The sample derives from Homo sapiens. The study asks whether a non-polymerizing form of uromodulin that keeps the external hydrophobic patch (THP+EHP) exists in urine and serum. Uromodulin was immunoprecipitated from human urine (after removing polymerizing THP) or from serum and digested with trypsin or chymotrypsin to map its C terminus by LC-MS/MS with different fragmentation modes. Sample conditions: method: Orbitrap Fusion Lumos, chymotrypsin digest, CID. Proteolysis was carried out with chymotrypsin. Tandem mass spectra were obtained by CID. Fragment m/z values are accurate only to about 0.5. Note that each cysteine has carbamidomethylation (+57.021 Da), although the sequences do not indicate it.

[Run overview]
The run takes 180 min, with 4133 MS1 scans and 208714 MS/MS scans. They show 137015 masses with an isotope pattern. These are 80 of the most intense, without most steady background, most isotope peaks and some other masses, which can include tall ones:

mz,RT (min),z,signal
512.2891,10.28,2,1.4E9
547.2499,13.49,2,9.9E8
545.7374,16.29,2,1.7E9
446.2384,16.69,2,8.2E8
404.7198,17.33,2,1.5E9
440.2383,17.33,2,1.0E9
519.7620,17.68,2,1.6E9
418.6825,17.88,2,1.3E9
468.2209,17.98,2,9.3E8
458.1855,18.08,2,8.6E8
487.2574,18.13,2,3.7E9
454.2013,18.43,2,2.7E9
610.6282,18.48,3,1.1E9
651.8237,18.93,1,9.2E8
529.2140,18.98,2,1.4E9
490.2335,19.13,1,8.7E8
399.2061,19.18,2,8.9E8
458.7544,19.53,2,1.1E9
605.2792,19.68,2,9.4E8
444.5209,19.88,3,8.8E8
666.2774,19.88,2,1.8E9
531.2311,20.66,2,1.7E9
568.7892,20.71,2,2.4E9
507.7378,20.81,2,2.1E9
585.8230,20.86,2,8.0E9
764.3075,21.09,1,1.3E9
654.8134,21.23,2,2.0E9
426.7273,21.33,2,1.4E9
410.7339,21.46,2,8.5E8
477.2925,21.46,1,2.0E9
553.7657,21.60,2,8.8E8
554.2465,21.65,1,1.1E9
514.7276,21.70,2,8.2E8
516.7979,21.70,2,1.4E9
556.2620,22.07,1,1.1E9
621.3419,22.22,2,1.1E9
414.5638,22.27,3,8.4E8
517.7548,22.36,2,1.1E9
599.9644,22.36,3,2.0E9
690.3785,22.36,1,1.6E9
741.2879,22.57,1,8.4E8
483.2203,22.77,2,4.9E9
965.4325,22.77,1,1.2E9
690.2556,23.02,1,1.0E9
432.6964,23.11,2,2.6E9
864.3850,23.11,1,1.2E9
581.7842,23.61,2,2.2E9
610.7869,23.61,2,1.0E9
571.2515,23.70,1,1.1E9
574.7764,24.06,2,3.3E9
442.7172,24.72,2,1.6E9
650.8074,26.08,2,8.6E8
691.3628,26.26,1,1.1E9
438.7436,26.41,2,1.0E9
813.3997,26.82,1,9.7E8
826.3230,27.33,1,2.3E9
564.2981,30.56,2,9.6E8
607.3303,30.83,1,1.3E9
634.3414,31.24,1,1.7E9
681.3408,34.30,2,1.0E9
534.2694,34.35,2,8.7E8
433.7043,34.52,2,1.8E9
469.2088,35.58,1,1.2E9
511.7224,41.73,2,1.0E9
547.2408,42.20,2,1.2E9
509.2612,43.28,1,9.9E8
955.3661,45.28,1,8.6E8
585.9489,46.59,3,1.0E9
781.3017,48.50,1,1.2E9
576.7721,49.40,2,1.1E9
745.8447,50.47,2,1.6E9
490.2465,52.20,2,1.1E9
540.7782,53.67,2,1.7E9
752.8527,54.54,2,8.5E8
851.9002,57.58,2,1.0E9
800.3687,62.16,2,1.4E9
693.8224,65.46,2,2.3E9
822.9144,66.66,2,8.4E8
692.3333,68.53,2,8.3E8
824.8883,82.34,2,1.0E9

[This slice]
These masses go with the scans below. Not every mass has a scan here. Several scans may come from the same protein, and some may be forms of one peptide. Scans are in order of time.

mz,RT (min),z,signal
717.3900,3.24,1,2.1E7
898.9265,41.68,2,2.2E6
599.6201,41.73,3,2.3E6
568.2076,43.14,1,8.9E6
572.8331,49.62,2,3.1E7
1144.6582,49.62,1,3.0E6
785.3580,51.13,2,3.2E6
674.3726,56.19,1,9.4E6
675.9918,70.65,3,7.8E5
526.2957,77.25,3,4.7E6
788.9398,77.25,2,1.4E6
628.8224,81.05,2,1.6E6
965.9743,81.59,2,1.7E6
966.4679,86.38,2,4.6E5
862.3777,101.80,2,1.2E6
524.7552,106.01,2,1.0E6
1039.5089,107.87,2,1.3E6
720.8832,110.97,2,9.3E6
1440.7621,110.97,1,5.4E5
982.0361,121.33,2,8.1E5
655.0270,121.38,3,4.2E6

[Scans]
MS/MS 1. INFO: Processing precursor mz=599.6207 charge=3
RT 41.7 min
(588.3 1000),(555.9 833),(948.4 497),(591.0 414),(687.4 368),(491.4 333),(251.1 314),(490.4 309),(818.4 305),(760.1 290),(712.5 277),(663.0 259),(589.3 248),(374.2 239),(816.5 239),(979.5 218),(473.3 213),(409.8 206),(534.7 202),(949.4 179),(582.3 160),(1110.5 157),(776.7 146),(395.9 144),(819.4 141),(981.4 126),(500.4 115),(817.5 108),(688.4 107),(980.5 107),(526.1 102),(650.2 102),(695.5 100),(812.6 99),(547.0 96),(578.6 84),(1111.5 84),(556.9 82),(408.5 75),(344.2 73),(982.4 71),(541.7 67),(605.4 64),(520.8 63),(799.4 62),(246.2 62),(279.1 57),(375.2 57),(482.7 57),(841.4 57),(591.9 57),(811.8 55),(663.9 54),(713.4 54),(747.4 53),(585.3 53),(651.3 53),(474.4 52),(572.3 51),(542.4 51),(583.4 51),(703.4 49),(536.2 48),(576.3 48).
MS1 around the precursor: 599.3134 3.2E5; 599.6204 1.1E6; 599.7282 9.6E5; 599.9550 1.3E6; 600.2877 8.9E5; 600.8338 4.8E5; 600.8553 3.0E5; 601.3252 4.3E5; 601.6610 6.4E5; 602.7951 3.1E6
Candidate peptides: {"DYEKNPAYEVDVQAR": "almost certain, 99%"}
What each peak is: 246.2 is y2, 374.2 is y3, 473.3 is y4, 588.3 is y5, 687.4 is y6, 344.2 is y6++, 816.5 is y7, 979.5 is y8, 490.4 is y8++, 526.1 is y9++, 695.5 is y12++, 760.1 is y13++, 841.4 is y14++, 279.1 is b2, 536.2 is b4, 650.2 is b5, 747.4 is b6, 818.4 is b7, 409.8 is b7++, 981.4 is b8, 491.4 is b8++, 1110.5 is b9, 555.9 is b9++, 605.4 is b10++, 663.0 is b11++, 712.5 is b12++, 776.7 is b13++, 799.4 is y7-NH3, 703.4 is b12-H2O++, 251.1 is a2, 375.2 is y3 isotope, 474.4 is y4 isotope, 589.3 is y5 isotope, 651.3 is b5 isotope, 688.4 is y6 isotope, 817.5 is y7 isotope, 819.4 is b7 isotope, 980.5 is y8 isotope, 982.4 is b8 isotope, 1111.5 is b9 isotope

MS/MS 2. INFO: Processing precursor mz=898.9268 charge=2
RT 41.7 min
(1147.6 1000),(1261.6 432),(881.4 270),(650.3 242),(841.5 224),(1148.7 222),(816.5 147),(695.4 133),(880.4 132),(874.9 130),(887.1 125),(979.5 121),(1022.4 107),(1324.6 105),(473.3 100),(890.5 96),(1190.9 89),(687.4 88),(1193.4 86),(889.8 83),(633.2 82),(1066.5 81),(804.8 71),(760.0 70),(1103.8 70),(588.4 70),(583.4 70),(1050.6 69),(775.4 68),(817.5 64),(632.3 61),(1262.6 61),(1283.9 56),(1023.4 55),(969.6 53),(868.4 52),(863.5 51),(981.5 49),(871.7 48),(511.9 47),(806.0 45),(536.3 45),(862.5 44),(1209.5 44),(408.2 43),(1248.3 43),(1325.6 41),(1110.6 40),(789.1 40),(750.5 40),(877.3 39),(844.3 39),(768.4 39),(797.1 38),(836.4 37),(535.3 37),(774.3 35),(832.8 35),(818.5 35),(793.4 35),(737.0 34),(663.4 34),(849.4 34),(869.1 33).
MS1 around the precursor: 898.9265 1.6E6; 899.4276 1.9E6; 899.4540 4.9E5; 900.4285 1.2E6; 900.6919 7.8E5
Same neutral mass as scan 1, at another charge and at about the same time. Recurring here: that scan's y4, y5, y6, y7, y8, y12++, y13++ and y14++.
Candidate peptides: {"DYEKNPAYEVDVQAR": "almost certain, 99%"}
What each peak is: 473.3 is y4, 588.4 is y5, 687.4 is y6, 816.5 is y7, 979.5 is y8, 1050.6 is y9, 1147.6 is y10, 1261.6 is y11, 695.4 is y12++, 760.0 is y13++, 841.5 is y14++, 408.2 is b3, 536.3 is b4, 650.3 is b5, 981.5 is b8, 1110.6 is b9, 1209.5 is b10, 1324.6 is b11, 632.3 is b5-H2O, 633.2 is b5-NH3, 889.8 is parent-H2O++, 817.5 is y7 isotope, 1148.7 is y10 isotope, 1262.6 is y11 isotope, 1325.6 is b11 isotope

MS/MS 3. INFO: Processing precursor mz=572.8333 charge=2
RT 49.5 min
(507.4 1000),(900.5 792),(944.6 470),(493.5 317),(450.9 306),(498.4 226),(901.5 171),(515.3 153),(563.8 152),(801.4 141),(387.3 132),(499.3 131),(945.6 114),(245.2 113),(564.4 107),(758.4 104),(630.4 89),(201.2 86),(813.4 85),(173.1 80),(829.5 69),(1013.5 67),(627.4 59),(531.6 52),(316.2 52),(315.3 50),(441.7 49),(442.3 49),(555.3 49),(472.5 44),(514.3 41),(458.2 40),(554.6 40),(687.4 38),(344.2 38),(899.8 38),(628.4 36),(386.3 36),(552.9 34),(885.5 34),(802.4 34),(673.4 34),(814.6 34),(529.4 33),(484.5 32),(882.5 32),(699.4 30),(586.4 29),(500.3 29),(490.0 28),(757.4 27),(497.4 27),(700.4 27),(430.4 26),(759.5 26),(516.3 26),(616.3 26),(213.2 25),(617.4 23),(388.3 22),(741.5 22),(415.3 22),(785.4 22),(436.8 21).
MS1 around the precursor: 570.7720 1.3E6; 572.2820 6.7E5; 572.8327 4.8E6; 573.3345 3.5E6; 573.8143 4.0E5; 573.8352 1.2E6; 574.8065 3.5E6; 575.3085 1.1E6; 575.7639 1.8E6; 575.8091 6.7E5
Candidate peptides: {"SIDAKTGQVIL": "almost certain, 99%"}
What each peak is: 245.2 is y2, 344.2 is y3, 472.5 is y4, 630.4 is y6, 758.4 is y7, 829.5 is y8, 415.3 is y8++, 944.6 is y9, 201.2 is b2, 316.2 is b3, 387.3 is b4, 515.3 is b5, 616.3 is b6, 673.4 is b7, 801.4 is b8, 900.5 is b9, 450.9 is b9++, 1013.5 is b10, 507.4 is b10++, 741.5 is y7-NH3, 882.5 is b9-H2O, 173.1 is a2, 498.4 is b10-H2O++ or b5-NH3, 563.8 is parent-H2O++, 388.3 is b4 isotope, 516.3 is b5 isotope, 759.5 is y7 isotope, 802.4 is b8 isotope, 901.5 is b9 isotope, 945.6 is y9 isotope

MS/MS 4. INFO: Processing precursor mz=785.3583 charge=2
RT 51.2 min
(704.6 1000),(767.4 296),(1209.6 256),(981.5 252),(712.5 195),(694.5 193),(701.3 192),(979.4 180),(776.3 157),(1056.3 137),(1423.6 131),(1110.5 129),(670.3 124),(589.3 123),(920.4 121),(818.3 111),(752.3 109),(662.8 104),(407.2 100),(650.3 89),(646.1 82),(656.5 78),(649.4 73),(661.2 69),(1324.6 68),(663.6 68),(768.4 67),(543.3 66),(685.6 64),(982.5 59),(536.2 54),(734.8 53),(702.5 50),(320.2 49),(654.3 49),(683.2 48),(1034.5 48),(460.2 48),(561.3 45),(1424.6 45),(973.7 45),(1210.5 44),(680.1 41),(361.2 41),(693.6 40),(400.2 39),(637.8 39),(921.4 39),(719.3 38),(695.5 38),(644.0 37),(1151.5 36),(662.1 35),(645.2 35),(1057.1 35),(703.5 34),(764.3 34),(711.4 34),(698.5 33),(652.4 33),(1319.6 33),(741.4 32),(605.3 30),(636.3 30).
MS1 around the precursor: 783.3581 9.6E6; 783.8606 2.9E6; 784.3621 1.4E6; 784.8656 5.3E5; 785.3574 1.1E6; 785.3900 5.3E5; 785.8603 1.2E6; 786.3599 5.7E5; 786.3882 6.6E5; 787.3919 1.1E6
Against scan 2, the neutral mass is about 227.14 Da lighter. Recurring here: scan 2's b4, b5, b8, b9, b10 and b11. Shifted by that mass: that scan's y5 to 361.2 (y3 here), y6 to 460.2 (y4 here), y7 to 589.3 (y5 here), y8 to 752.3 (y6 here), y10 to 920.4 (y8 here).
Candidate peptides: {"DYEKNPAYEVDVQ": "almost certain, 99%"}
What each peak is: 361.2 is y3, 460.2 is y4, 589.3 is y5, 752.3 is y6, 920.4 is y8, 1034.5 is y9, 536.2 is b4, 650.3 is b5, 818.3 is b7, 981.5 is b8, 1110.5 is b9, 1209.6 is b10, 1324.6 is b11, 662.8 is b11++, 1423.6 is b12, 712.5 is b12++, 776.3 is parent-H2O++, 921.4 is y8 isotope, 982.5 is b8 isotope, 1210.5 is b10 isotope, 1424.6 is b12 isotope

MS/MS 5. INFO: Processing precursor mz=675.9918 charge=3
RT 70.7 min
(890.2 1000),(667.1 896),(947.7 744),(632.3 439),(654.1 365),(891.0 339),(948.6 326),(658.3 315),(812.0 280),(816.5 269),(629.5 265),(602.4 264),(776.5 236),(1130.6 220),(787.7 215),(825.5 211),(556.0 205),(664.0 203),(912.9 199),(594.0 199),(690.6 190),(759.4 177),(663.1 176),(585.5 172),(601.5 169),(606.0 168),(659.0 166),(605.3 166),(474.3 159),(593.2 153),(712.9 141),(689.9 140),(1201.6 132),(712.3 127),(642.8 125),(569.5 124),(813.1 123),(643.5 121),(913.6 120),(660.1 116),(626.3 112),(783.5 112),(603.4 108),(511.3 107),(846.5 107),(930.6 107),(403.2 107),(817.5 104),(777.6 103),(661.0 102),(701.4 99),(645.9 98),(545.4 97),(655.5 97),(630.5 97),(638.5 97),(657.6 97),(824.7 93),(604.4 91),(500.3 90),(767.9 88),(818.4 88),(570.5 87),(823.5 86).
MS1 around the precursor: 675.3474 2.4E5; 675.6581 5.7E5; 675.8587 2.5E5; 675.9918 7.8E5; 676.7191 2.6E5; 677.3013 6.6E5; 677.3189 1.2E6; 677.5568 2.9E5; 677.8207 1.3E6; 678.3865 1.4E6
Candidate peptides: {"DYEKNPAYEVDVQARDL at M+1": "almost certain, 99%"}
What each peak is: 403.2 is y3, 474.3 is y4, 602.4 is y5, 701.4 is y6, 816.5 is y7, 556.0 is b9++, 605.3 is b10++, 663.1 is b11++, 712.3 is b12++, 776.5 is b13++, 812.0 is b14++, 890.2 is b15++, 947.7 is b16++, 654.1 is b11-H2O++, 632.3 is b16+++ or b5-H2O, 603.4 is y5 isotope, 817.5 is y7 isotope

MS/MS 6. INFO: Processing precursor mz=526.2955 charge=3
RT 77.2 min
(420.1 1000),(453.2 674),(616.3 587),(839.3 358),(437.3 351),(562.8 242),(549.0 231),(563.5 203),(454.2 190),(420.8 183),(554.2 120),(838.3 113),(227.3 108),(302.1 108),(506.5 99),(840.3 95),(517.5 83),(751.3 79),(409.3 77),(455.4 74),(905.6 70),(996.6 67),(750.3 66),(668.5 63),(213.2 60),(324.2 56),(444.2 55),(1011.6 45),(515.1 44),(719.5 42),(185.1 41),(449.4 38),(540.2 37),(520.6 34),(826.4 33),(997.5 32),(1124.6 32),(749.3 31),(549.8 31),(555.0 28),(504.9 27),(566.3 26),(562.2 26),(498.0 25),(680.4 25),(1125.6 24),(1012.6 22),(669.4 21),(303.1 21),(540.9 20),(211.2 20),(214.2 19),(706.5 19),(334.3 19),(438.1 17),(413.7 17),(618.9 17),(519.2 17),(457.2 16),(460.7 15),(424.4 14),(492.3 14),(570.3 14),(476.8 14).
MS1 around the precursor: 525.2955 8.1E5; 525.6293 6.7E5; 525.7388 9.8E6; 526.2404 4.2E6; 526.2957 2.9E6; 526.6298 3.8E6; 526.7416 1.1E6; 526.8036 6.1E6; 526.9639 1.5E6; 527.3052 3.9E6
Candidate peptides: {"IKVLDVNDNIPSIH": "almost certain, 99%"}
What each peak is: 453.2 is y4, 227.3 is y4++, 566.3 is y5, 680.4 is y6, 504.9 is y9++, 562.2 is y10++, 449.4 is b8++, 1011.6 is b9, 506.5 is b9++, 1124.6 is b10, 324.2 is b3-NH3, 437.3 is b4-NH3, 438.1 is b4-NH3 isotope, 1012.6 is b9 isotope, 1125.6 is b10 isotope

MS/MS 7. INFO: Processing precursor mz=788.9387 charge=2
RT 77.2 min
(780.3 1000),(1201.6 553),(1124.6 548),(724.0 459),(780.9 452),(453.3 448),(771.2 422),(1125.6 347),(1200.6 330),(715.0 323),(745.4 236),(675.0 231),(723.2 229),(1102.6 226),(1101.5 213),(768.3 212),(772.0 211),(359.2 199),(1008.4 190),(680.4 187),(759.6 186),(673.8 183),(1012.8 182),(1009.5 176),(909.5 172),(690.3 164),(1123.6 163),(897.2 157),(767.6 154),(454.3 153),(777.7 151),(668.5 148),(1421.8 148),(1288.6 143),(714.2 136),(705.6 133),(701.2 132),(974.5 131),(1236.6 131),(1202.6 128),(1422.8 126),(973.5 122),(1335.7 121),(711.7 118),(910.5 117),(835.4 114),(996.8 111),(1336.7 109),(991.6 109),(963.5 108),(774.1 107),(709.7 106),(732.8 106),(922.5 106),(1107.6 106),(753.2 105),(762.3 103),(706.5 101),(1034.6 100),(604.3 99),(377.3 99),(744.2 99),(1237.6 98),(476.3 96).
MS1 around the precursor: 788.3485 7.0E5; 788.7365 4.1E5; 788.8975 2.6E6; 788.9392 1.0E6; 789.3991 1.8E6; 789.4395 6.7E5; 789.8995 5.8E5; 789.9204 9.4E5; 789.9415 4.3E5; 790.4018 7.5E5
The same neutral mass as scan 6, in a different charge state and at about the same time. The peaks in common include that scan's b10, y4 and y6.
Candidate peptides: {"IKVLDVNDNIPSIH": "almost certain, 99%"}
What each peak is: 453.3 is y4, 680.4 is y6, 909.5 is y8, 1008.4 is y9, 1123.6 is y10, 1236.6 is y11, 1335.7 is y12, 668.5 is b6, 1124.6 is b10, 1421.8 is b13, 1107.6 is b10-NH3, 780.3 is parent-H2O++, 910.5 is y8 isotope, 1125.6 is b10 isotope, 1237.6 is y11 isotope, 1336.7 is y12 isotope, 1422.8 is b13 isotope

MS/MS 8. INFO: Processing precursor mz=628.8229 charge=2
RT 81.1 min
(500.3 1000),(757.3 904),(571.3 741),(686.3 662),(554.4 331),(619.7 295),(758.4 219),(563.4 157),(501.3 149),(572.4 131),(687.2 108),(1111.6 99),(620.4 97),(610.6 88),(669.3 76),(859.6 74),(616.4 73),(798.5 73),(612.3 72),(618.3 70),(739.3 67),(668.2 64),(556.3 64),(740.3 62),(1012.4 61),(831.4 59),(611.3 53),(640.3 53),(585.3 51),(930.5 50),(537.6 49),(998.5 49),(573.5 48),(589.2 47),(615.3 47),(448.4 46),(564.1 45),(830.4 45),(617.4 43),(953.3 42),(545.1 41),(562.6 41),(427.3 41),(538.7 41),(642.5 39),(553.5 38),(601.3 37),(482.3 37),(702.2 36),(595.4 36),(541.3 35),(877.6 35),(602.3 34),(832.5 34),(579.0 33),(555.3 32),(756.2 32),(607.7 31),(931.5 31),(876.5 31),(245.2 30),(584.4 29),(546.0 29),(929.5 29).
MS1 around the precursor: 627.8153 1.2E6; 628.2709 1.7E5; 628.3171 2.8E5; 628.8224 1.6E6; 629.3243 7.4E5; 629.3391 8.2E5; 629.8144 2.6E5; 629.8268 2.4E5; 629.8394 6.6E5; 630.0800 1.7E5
Candidate peptides: {"EIQEDAAPGTLL": "highly likely, 90%"}
What each peak is: 245.2 is y2, 500.3 is y5, 571.3 is y6, 615.3 is b5, 686.3 is b6, 1012.4 is b10, 668.2 is b6-H2O, 669.3 is b6-NH3, 757.3 is y8 or b7, 619.7 is parent-H2O++, 501.3 is y5 isotope, 572.4 is y6 isotope, 687.2 is b6 isotope

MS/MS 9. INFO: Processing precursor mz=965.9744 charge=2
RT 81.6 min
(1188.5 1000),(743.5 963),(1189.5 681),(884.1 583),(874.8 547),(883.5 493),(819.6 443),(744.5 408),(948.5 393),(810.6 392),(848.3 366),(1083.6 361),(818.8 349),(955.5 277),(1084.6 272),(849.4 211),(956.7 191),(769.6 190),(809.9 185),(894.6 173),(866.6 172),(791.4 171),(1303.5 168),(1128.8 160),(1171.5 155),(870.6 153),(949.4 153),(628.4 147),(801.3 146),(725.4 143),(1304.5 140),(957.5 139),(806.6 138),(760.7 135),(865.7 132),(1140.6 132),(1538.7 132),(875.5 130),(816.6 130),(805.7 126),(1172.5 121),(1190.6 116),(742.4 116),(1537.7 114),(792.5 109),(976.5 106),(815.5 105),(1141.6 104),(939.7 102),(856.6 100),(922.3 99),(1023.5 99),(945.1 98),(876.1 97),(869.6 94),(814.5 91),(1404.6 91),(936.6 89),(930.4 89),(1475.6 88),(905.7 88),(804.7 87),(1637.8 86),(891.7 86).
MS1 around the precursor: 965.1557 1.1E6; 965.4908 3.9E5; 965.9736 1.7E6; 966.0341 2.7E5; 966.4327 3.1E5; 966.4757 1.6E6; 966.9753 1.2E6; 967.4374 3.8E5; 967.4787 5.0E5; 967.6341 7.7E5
Candidate peptides: {"IKLTATDPDQGPNGEVEF": "almost certain, 99%"}
What each peak is: 791.4 is y7, 848.3 is y8, 976.5 is y9, 1188.5 is y11, 1303.5 is y12, 1404.6 is y13, 1475.6 is y14, 628.4 is b6, 743.5 is b7, 955.5 is b9, 1083.6 is b10, 1140.6 is b11, 1537.7 is b15, 769.6 is b15++, 818.8 is b16++, 883.5 is b17++, 1171.5 is y11-NH3, 725.4 is b7-H2O, 744.5 is b7 isotope, 792.5 is y7 isotope, 849.4 is y8 isotope, 956.7 is b9 isotope, 1084.6 is b10 isotope, 1141.6 is b11 isotope, 1172.5 is y11-NH3 isotope, 1189.5 is y11 isotope, 1304.5 is y12 isotope, 1538.7 is b15 isotope

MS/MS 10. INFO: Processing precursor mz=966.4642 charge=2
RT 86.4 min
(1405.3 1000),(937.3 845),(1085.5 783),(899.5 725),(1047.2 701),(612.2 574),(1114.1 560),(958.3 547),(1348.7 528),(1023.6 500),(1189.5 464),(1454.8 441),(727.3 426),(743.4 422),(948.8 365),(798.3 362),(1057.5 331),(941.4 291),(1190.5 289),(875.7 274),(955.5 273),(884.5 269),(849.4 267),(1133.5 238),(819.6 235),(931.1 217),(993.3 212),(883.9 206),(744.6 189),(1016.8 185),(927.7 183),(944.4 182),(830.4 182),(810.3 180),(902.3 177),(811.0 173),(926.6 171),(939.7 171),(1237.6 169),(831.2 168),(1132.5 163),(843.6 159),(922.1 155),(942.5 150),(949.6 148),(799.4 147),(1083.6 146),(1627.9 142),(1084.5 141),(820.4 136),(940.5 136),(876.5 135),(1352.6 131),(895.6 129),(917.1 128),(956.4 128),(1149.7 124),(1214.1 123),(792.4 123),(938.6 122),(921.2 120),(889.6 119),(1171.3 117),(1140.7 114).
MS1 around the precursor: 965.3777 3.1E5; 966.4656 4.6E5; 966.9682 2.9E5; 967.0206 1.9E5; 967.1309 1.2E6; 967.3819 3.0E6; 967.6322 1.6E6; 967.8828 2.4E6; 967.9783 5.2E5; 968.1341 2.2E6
Compared with scan 9, the neutral mass is about 0.98 Da heavier. Shared peaks include scan 9's b7, b9, b10 and b11.
Candidate peptides: {"IKLTATDPDQGPN(+0.98)GEVEF": "highly likely, 95%"}
What each peak is: 792.4 is y7, 849.4 is y8, 1189.5 is y11, 743.4 is b7, 955.5 is b9, 1083.6 is b10, 1140.7 is b11, 1237.6 is b12, 1352.6 is b13, 819.6 is b16++, 958.3 is parent-NH3++, 744.6 is b7 isotope, 956.4 is b9 isotope, 1190.5 is y11 isotope

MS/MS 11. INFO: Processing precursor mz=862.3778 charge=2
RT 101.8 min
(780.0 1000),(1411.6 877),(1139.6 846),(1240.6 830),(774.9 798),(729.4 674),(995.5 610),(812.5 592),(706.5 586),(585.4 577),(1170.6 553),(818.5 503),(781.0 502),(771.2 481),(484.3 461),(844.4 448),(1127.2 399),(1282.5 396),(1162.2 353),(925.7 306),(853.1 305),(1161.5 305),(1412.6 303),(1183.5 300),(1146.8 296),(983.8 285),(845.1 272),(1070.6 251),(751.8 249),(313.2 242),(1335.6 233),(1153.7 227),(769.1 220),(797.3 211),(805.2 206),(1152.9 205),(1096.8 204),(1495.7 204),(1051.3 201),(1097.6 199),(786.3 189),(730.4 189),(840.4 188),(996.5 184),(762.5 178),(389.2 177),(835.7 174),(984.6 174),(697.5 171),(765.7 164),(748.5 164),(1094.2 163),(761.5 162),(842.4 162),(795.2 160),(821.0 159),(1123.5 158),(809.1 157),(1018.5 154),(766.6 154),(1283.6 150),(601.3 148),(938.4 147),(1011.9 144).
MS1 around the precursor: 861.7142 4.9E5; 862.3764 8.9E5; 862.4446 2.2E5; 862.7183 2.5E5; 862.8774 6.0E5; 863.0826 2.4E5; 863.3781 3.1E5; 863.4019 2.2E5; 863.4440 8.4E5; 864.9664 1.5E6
Candidate peptides: {"TATDPDQGPNGEVEFF": "highly likely, 90%"}
What each peak is: 313.2 is y2, 938.4 is y8, 995.5 is y9, 1123.5 is y10, 1335.6 is y12, 389.2 is b4, 601.3 is b6, 729.4 is b7, 786.3 is b8, 1183.5 is b12, 1282.5 is b13, 1411.6 is b14, 853.1 is parent-H2O++, 730.4 is b7 isotope, 996.5 is y9 isotope, 1283.6 is b13 isotope, 1412.6 is b14 isotope

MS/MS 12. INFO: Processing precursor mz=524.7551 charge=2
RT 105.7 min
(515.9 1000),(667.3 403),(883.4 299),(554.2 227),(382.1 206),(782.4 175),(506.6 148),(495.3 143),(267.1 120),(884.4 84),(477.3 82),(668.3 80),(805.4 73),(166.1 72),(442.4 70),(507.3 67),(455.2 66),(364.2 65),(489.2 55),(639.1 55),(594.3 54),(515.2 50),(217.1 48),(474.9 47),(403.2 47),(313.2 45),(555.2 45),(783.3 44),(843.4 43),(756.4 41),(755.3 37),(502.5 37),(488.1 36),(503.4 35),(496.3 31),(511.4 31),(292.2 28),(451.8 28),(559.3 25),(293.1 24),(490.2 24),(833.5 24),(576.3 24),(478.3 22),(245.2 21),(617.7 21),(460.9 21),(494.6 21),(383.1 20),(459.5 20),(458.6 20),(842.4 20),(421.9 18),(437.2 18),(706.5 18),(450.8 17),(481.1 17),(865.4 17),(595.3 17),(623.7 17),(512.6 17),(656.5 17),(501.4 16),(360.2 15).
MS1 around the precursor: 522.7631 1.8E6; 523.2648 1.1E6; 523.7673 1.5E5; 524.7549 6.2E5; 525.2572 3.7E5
Candidate peptides: {"MPPEVLDTF": "almost certain, 99%"}
What each peak is: 166.1 is y1, 267.1 is y2, 382.1 is y3, 495.3 is y4, 594.3 is y5, 455.2 is b4, 554.2 is b5, 667.3 is b6, 782.4 is b7, 883.4 is b8, 364.2 is y3-H2O, 477.3 is y4-H2O, 576.3 is y5-H2O, 865.4 is b8-H2O, 515.9 is parent-H2O++, 383.1 is y3 isotope, 478.3 is y4-H2O isotope, 496.3 is y4 isotope, 555.2 is b5 isotope, 595.3 is y5 isotope, 668.3 is b6 isotope, 783.3 is b7 isotope, 884.4 is b8 isotope

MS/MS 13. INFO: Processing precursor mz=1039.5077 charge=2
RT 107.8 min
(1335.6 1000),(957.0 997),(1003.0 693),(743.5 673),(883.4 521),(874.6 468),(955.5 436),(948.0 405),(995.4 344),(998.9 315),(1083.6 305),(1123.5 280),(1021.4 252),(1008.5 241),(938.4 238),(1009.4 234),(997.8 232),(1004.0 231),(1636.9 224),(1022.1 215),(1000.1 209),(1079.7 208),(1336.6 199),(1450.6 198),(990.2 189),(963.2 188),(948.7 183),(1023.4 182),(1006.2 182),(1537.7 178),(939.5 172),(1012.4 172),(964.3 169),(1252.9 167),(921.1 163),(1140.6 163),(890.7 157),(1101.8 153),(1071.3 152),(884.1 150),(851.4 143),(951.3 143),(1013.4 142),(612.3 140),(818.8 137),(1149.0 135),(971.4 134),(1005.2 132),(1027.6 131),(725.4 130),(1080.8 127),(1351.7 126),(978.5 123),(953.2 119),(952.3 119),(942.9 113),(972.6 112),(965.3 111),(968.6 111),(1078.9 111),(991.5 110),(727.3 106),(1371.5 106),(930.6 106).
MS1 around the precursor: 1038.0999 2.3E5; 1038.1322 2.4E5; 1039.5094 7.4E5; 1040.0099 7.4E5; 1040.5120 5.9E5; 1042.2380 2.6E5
Relative to scan 9, this peptide measures about 147.07 Da heavier. Recurring here: that scan's b7, b9, b10, b11, b15 and b17++. Shifted by that mass: that scan's y7 to 938.4 (y8 here), y8 to 995.4 (y9 here), y9 to 1123.5 (y10 here), y11 to 1335.6 (y12 here), y12 to 1450.6 (y13 here).
Candidate peptides: {"IKLTATDPDQGPNGEVEFF": "almost certain, 99%"}
What each peak is: 727.3 is y6, 938.4 is y8, 995.4 is y9, 1123.5 is y10, 1335.6 is y12, 1450.6 is y13, 743.5 is b7, 955.5 is b9, 1083.6 is b10, 1140.6 is b11, 1351.7 is b13, 1537.7 is b15, 1636.9 is b16, 883.4 is b17++, 957.0 is b18++, 978.5 is y9-NH3, 725.4 is b7-H2O, 939.5 is y8 isotope, 1336.6 is y12 isotope

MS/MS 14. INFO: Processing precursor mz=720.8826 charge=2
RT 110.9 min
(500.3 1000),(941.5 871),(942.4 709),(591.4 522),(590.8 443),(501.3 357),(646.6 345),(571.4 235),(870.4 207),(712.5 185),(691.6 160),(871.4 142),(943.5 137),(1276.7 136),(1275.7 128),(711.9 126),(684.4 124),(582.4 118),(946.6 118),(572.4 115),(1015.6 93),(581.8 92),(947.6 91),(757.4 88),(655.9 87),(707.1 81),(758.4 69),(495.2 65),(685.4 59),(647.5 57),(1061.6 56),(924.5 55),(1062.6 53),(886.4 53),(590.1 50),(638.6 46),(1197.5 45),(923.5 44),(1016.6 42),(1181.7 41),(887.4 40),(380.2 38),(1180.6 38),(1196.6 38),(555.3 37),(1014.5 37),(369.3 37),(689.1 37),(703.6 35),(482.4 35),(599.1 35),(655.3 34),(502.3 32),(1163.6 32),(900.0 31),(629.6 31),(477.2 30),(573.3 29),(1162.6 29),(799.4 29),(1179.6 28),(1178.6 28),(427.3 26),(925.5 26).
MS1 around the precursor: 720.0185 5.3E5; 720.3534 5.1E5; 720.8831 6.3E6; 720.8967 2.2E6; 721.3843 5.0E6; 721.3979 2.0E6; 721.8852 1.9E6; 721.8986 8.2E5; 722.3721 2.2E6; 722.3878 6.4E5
Compared with scan 8, this peptide measures about 184.12 Da heavier. Shared peaks include scan 8's y5 and y6. Moved by the same mass: that scan's b5 to 799.4 (b7 here), b6 to 870.4 (b8 here), b10 to 1196.6 (b12 here).
Candidate peptides: {"ALEIQEDAAPGTLL": "almost certain, 99%"}
What each peak is: 500.3 is y5, 571.4 is y6, 757.4 is y8, 886.4 is y9, 1014.5 is y10, 427.3 is b4, 555.3 is b5, 684.4 is b6, 799.4 is b7, 870.4 is b8, 941.5 is b9, 1196.6 is b12, 482.4 is y5-H2O, 923.5 is b9-H2O, 924.5 is b9-NH3, 1178.6 is b12-H2O, 1179.6 is b12-NH3, 711.9 is parent-H2O++, 501.3 is y5 isotope, 572.4 is y6 isotope, 685.4 is b6 isotope, 871.4 is b8 isotope, 925.5 is b9-NH3 isotope

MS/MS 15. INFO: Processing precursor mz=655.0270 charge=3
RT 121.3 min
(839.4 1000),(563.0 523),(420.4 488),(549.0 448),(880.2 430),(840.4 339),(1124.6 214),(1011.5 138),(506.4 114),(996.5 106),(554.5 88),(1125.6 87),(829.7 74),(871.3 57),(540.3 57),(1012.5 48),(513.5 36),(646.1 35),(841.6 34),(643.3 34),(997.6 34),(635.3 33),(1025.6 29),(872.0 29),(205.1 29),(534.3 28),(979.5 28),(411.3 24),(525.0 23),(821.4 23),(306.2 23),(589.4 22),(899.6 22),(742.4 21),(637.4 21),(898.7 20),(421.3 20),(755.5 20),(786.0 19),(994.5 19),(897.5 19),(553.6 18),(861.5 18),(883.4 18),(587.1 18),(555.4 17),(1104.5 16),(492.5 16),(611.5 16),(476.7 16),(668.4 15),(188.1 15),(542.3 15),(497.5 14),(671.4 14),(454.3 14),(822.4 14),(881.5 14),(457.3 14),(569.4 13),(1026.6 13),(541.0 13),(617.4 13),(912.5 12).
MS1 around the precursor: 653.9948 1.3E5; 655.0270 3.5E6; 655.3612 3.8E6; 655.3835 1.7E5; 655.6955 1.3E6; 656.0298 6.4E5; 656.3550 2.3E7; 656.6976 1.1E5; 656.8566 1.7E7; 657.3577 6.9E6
Against scan 6, the neutral mass is about 386.19 Da heavier. Shared peaks include scan 6's b9, b9++ and b10. Shifted by that mass, divided by the ion's charge: that scan's y4 to 839.4 (y7 here), y4++ to 420.4 (y7++ here).
Candidate peptides: {"IKVLDVNDNIPSIHVTW": "almost certain, 99%"}
What each peak is: 205.1 is y1, 306.2 is y2, 742.4 is y6, 839.4 is y7, 420.4 is y7++, 1011.5 is b9, 506.4 is b9++, 1124.6 is b10, 563.0 is b10++, 829.7 is b15++, 880.2 is b16++, 637.4 is y5-H2O, 821.4 is y7-H2O, 646.1 is b12-H2O++, 822.4 is y7-H2O isotope, 840.4 is y7 isotope, 1012.5 is b9 isotope, 1125.6 is b10 isotope

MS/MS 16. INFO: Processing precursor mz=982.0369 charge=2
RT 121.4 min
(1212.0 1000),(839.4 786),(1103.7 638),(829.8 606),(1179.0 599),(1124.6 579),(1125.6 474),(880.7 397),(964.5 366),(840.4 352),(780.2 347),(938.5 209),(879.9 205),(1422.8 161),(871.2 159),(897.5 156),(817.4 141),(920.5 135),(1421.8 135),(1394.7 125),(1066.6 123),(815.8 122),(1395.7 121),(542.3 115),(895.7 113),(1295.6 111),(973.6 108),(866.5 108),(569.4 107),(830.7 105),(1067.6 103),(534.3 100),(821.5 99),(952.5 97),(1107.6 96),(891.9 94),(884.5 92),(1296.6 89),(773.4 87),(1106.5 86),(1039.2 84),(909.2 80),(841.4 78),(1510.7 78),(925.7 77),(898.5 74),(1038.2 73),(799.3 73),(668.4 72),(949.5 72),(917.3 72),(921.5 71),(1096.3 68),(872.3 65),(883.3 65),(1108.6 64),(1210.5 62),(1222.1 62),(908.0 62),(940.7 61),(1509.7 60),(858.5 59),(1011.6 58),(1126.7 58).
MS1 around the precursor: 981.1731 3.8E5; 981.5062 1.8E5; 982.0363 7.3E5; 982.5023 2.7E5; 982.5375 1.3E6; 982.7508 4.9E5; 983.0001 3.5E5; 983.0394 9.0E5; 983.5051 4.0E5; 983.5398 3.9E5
The same neutral mass as scan 15, at another charge and at about the same time. Recurring here: that scan's b9, b10, b15++, b16++ and y7.
Candidate peptides: {"IKVLDVNDNIPSIHVTW": "almost certain, 99%"}
What each peak is: 542.3 is y4, 839.4 is y7, 952.5 is y8, 1066.6 is y9, 1295.6 is y11, 1394.7 is y12, 1509.7 is y13, 569.4 is b5, 668.4 is b6, 897.5 is b8, 1011.6 is b9, 1124.6 is b10, 1421.8 is b13, 780.2 is b14++, 829.8 is b15++, 879.9 is b16++, 1107.6 is b10-NH3, 840.4 is y7 isotope, 898.5 is b8 isotope, 1067.6 is y9 isotope, 1108.6 is b10-NH3 isotope, 1125.6 is b10 isotope, 1296.6 is y11 isotope, 1395.7 is y12 isotope

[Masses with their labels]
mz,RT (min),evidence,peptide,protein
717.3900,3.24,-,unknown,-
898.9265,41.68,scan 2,DYEKNPAYEVDVQAR,PCDH12
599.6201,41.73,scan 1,DYEKNPAYEVDVQAR,PCDH12
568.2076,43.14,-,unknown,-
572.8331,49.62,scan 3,SIDAKTGQVIL,PCDH12
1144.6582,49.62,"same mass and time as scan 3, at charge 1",SIDAKTGQVIL,PCDH12
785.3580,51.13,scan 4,DYEKNPAYEVDVQ,PCDH12
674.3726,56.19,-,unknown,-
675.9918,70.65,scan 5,DYEKNPAYEVDVQARDL at M+1,PCDH12
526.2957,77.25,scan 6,IKVLDVNDNIPSIH,PCDH12
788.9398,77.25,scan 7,IKVLDVNDNIPSIH,PCDH12
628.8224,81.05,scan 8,EIQEDAAPGTLL,PCDH12
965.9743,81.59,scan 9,IKLTATDPDQGPNGEVEF,PCDH12
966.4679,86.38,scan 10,IKLTATDPDQGPN(+0.98)GEVEF,PCDH12
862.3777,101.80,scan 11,TATDPDQGPNGEVEFF,PCDH12
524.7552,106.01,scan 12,MPPEVLDTF,PCDH12
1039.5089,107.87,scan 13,IKLTATDPDQGPNGEVEFF,PCDH12
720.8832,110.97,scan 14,ALEIQEDAAPGTLL,PCDH12
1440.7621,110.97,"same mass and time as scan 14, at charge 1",ALEIQEDAAPGTLL,PCDH12
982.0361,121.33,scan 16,IKVLDVNDNIPSIHVTW,PCDH12
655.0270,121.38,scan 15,IKVLDVNDNIPSIHVTW,PCDH12

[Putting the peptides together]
- Scans 1, 2, 3, 4, 5, 6, 7, 8, 9, 10, 11, 12, 13, 14, 15 and 16: 12 peptides of Protocadherin-12 (PCDH12, Q9NPG4). These scans cover residues 250-282, 287-306, 311-327 and 340-356 of its 1184 residues.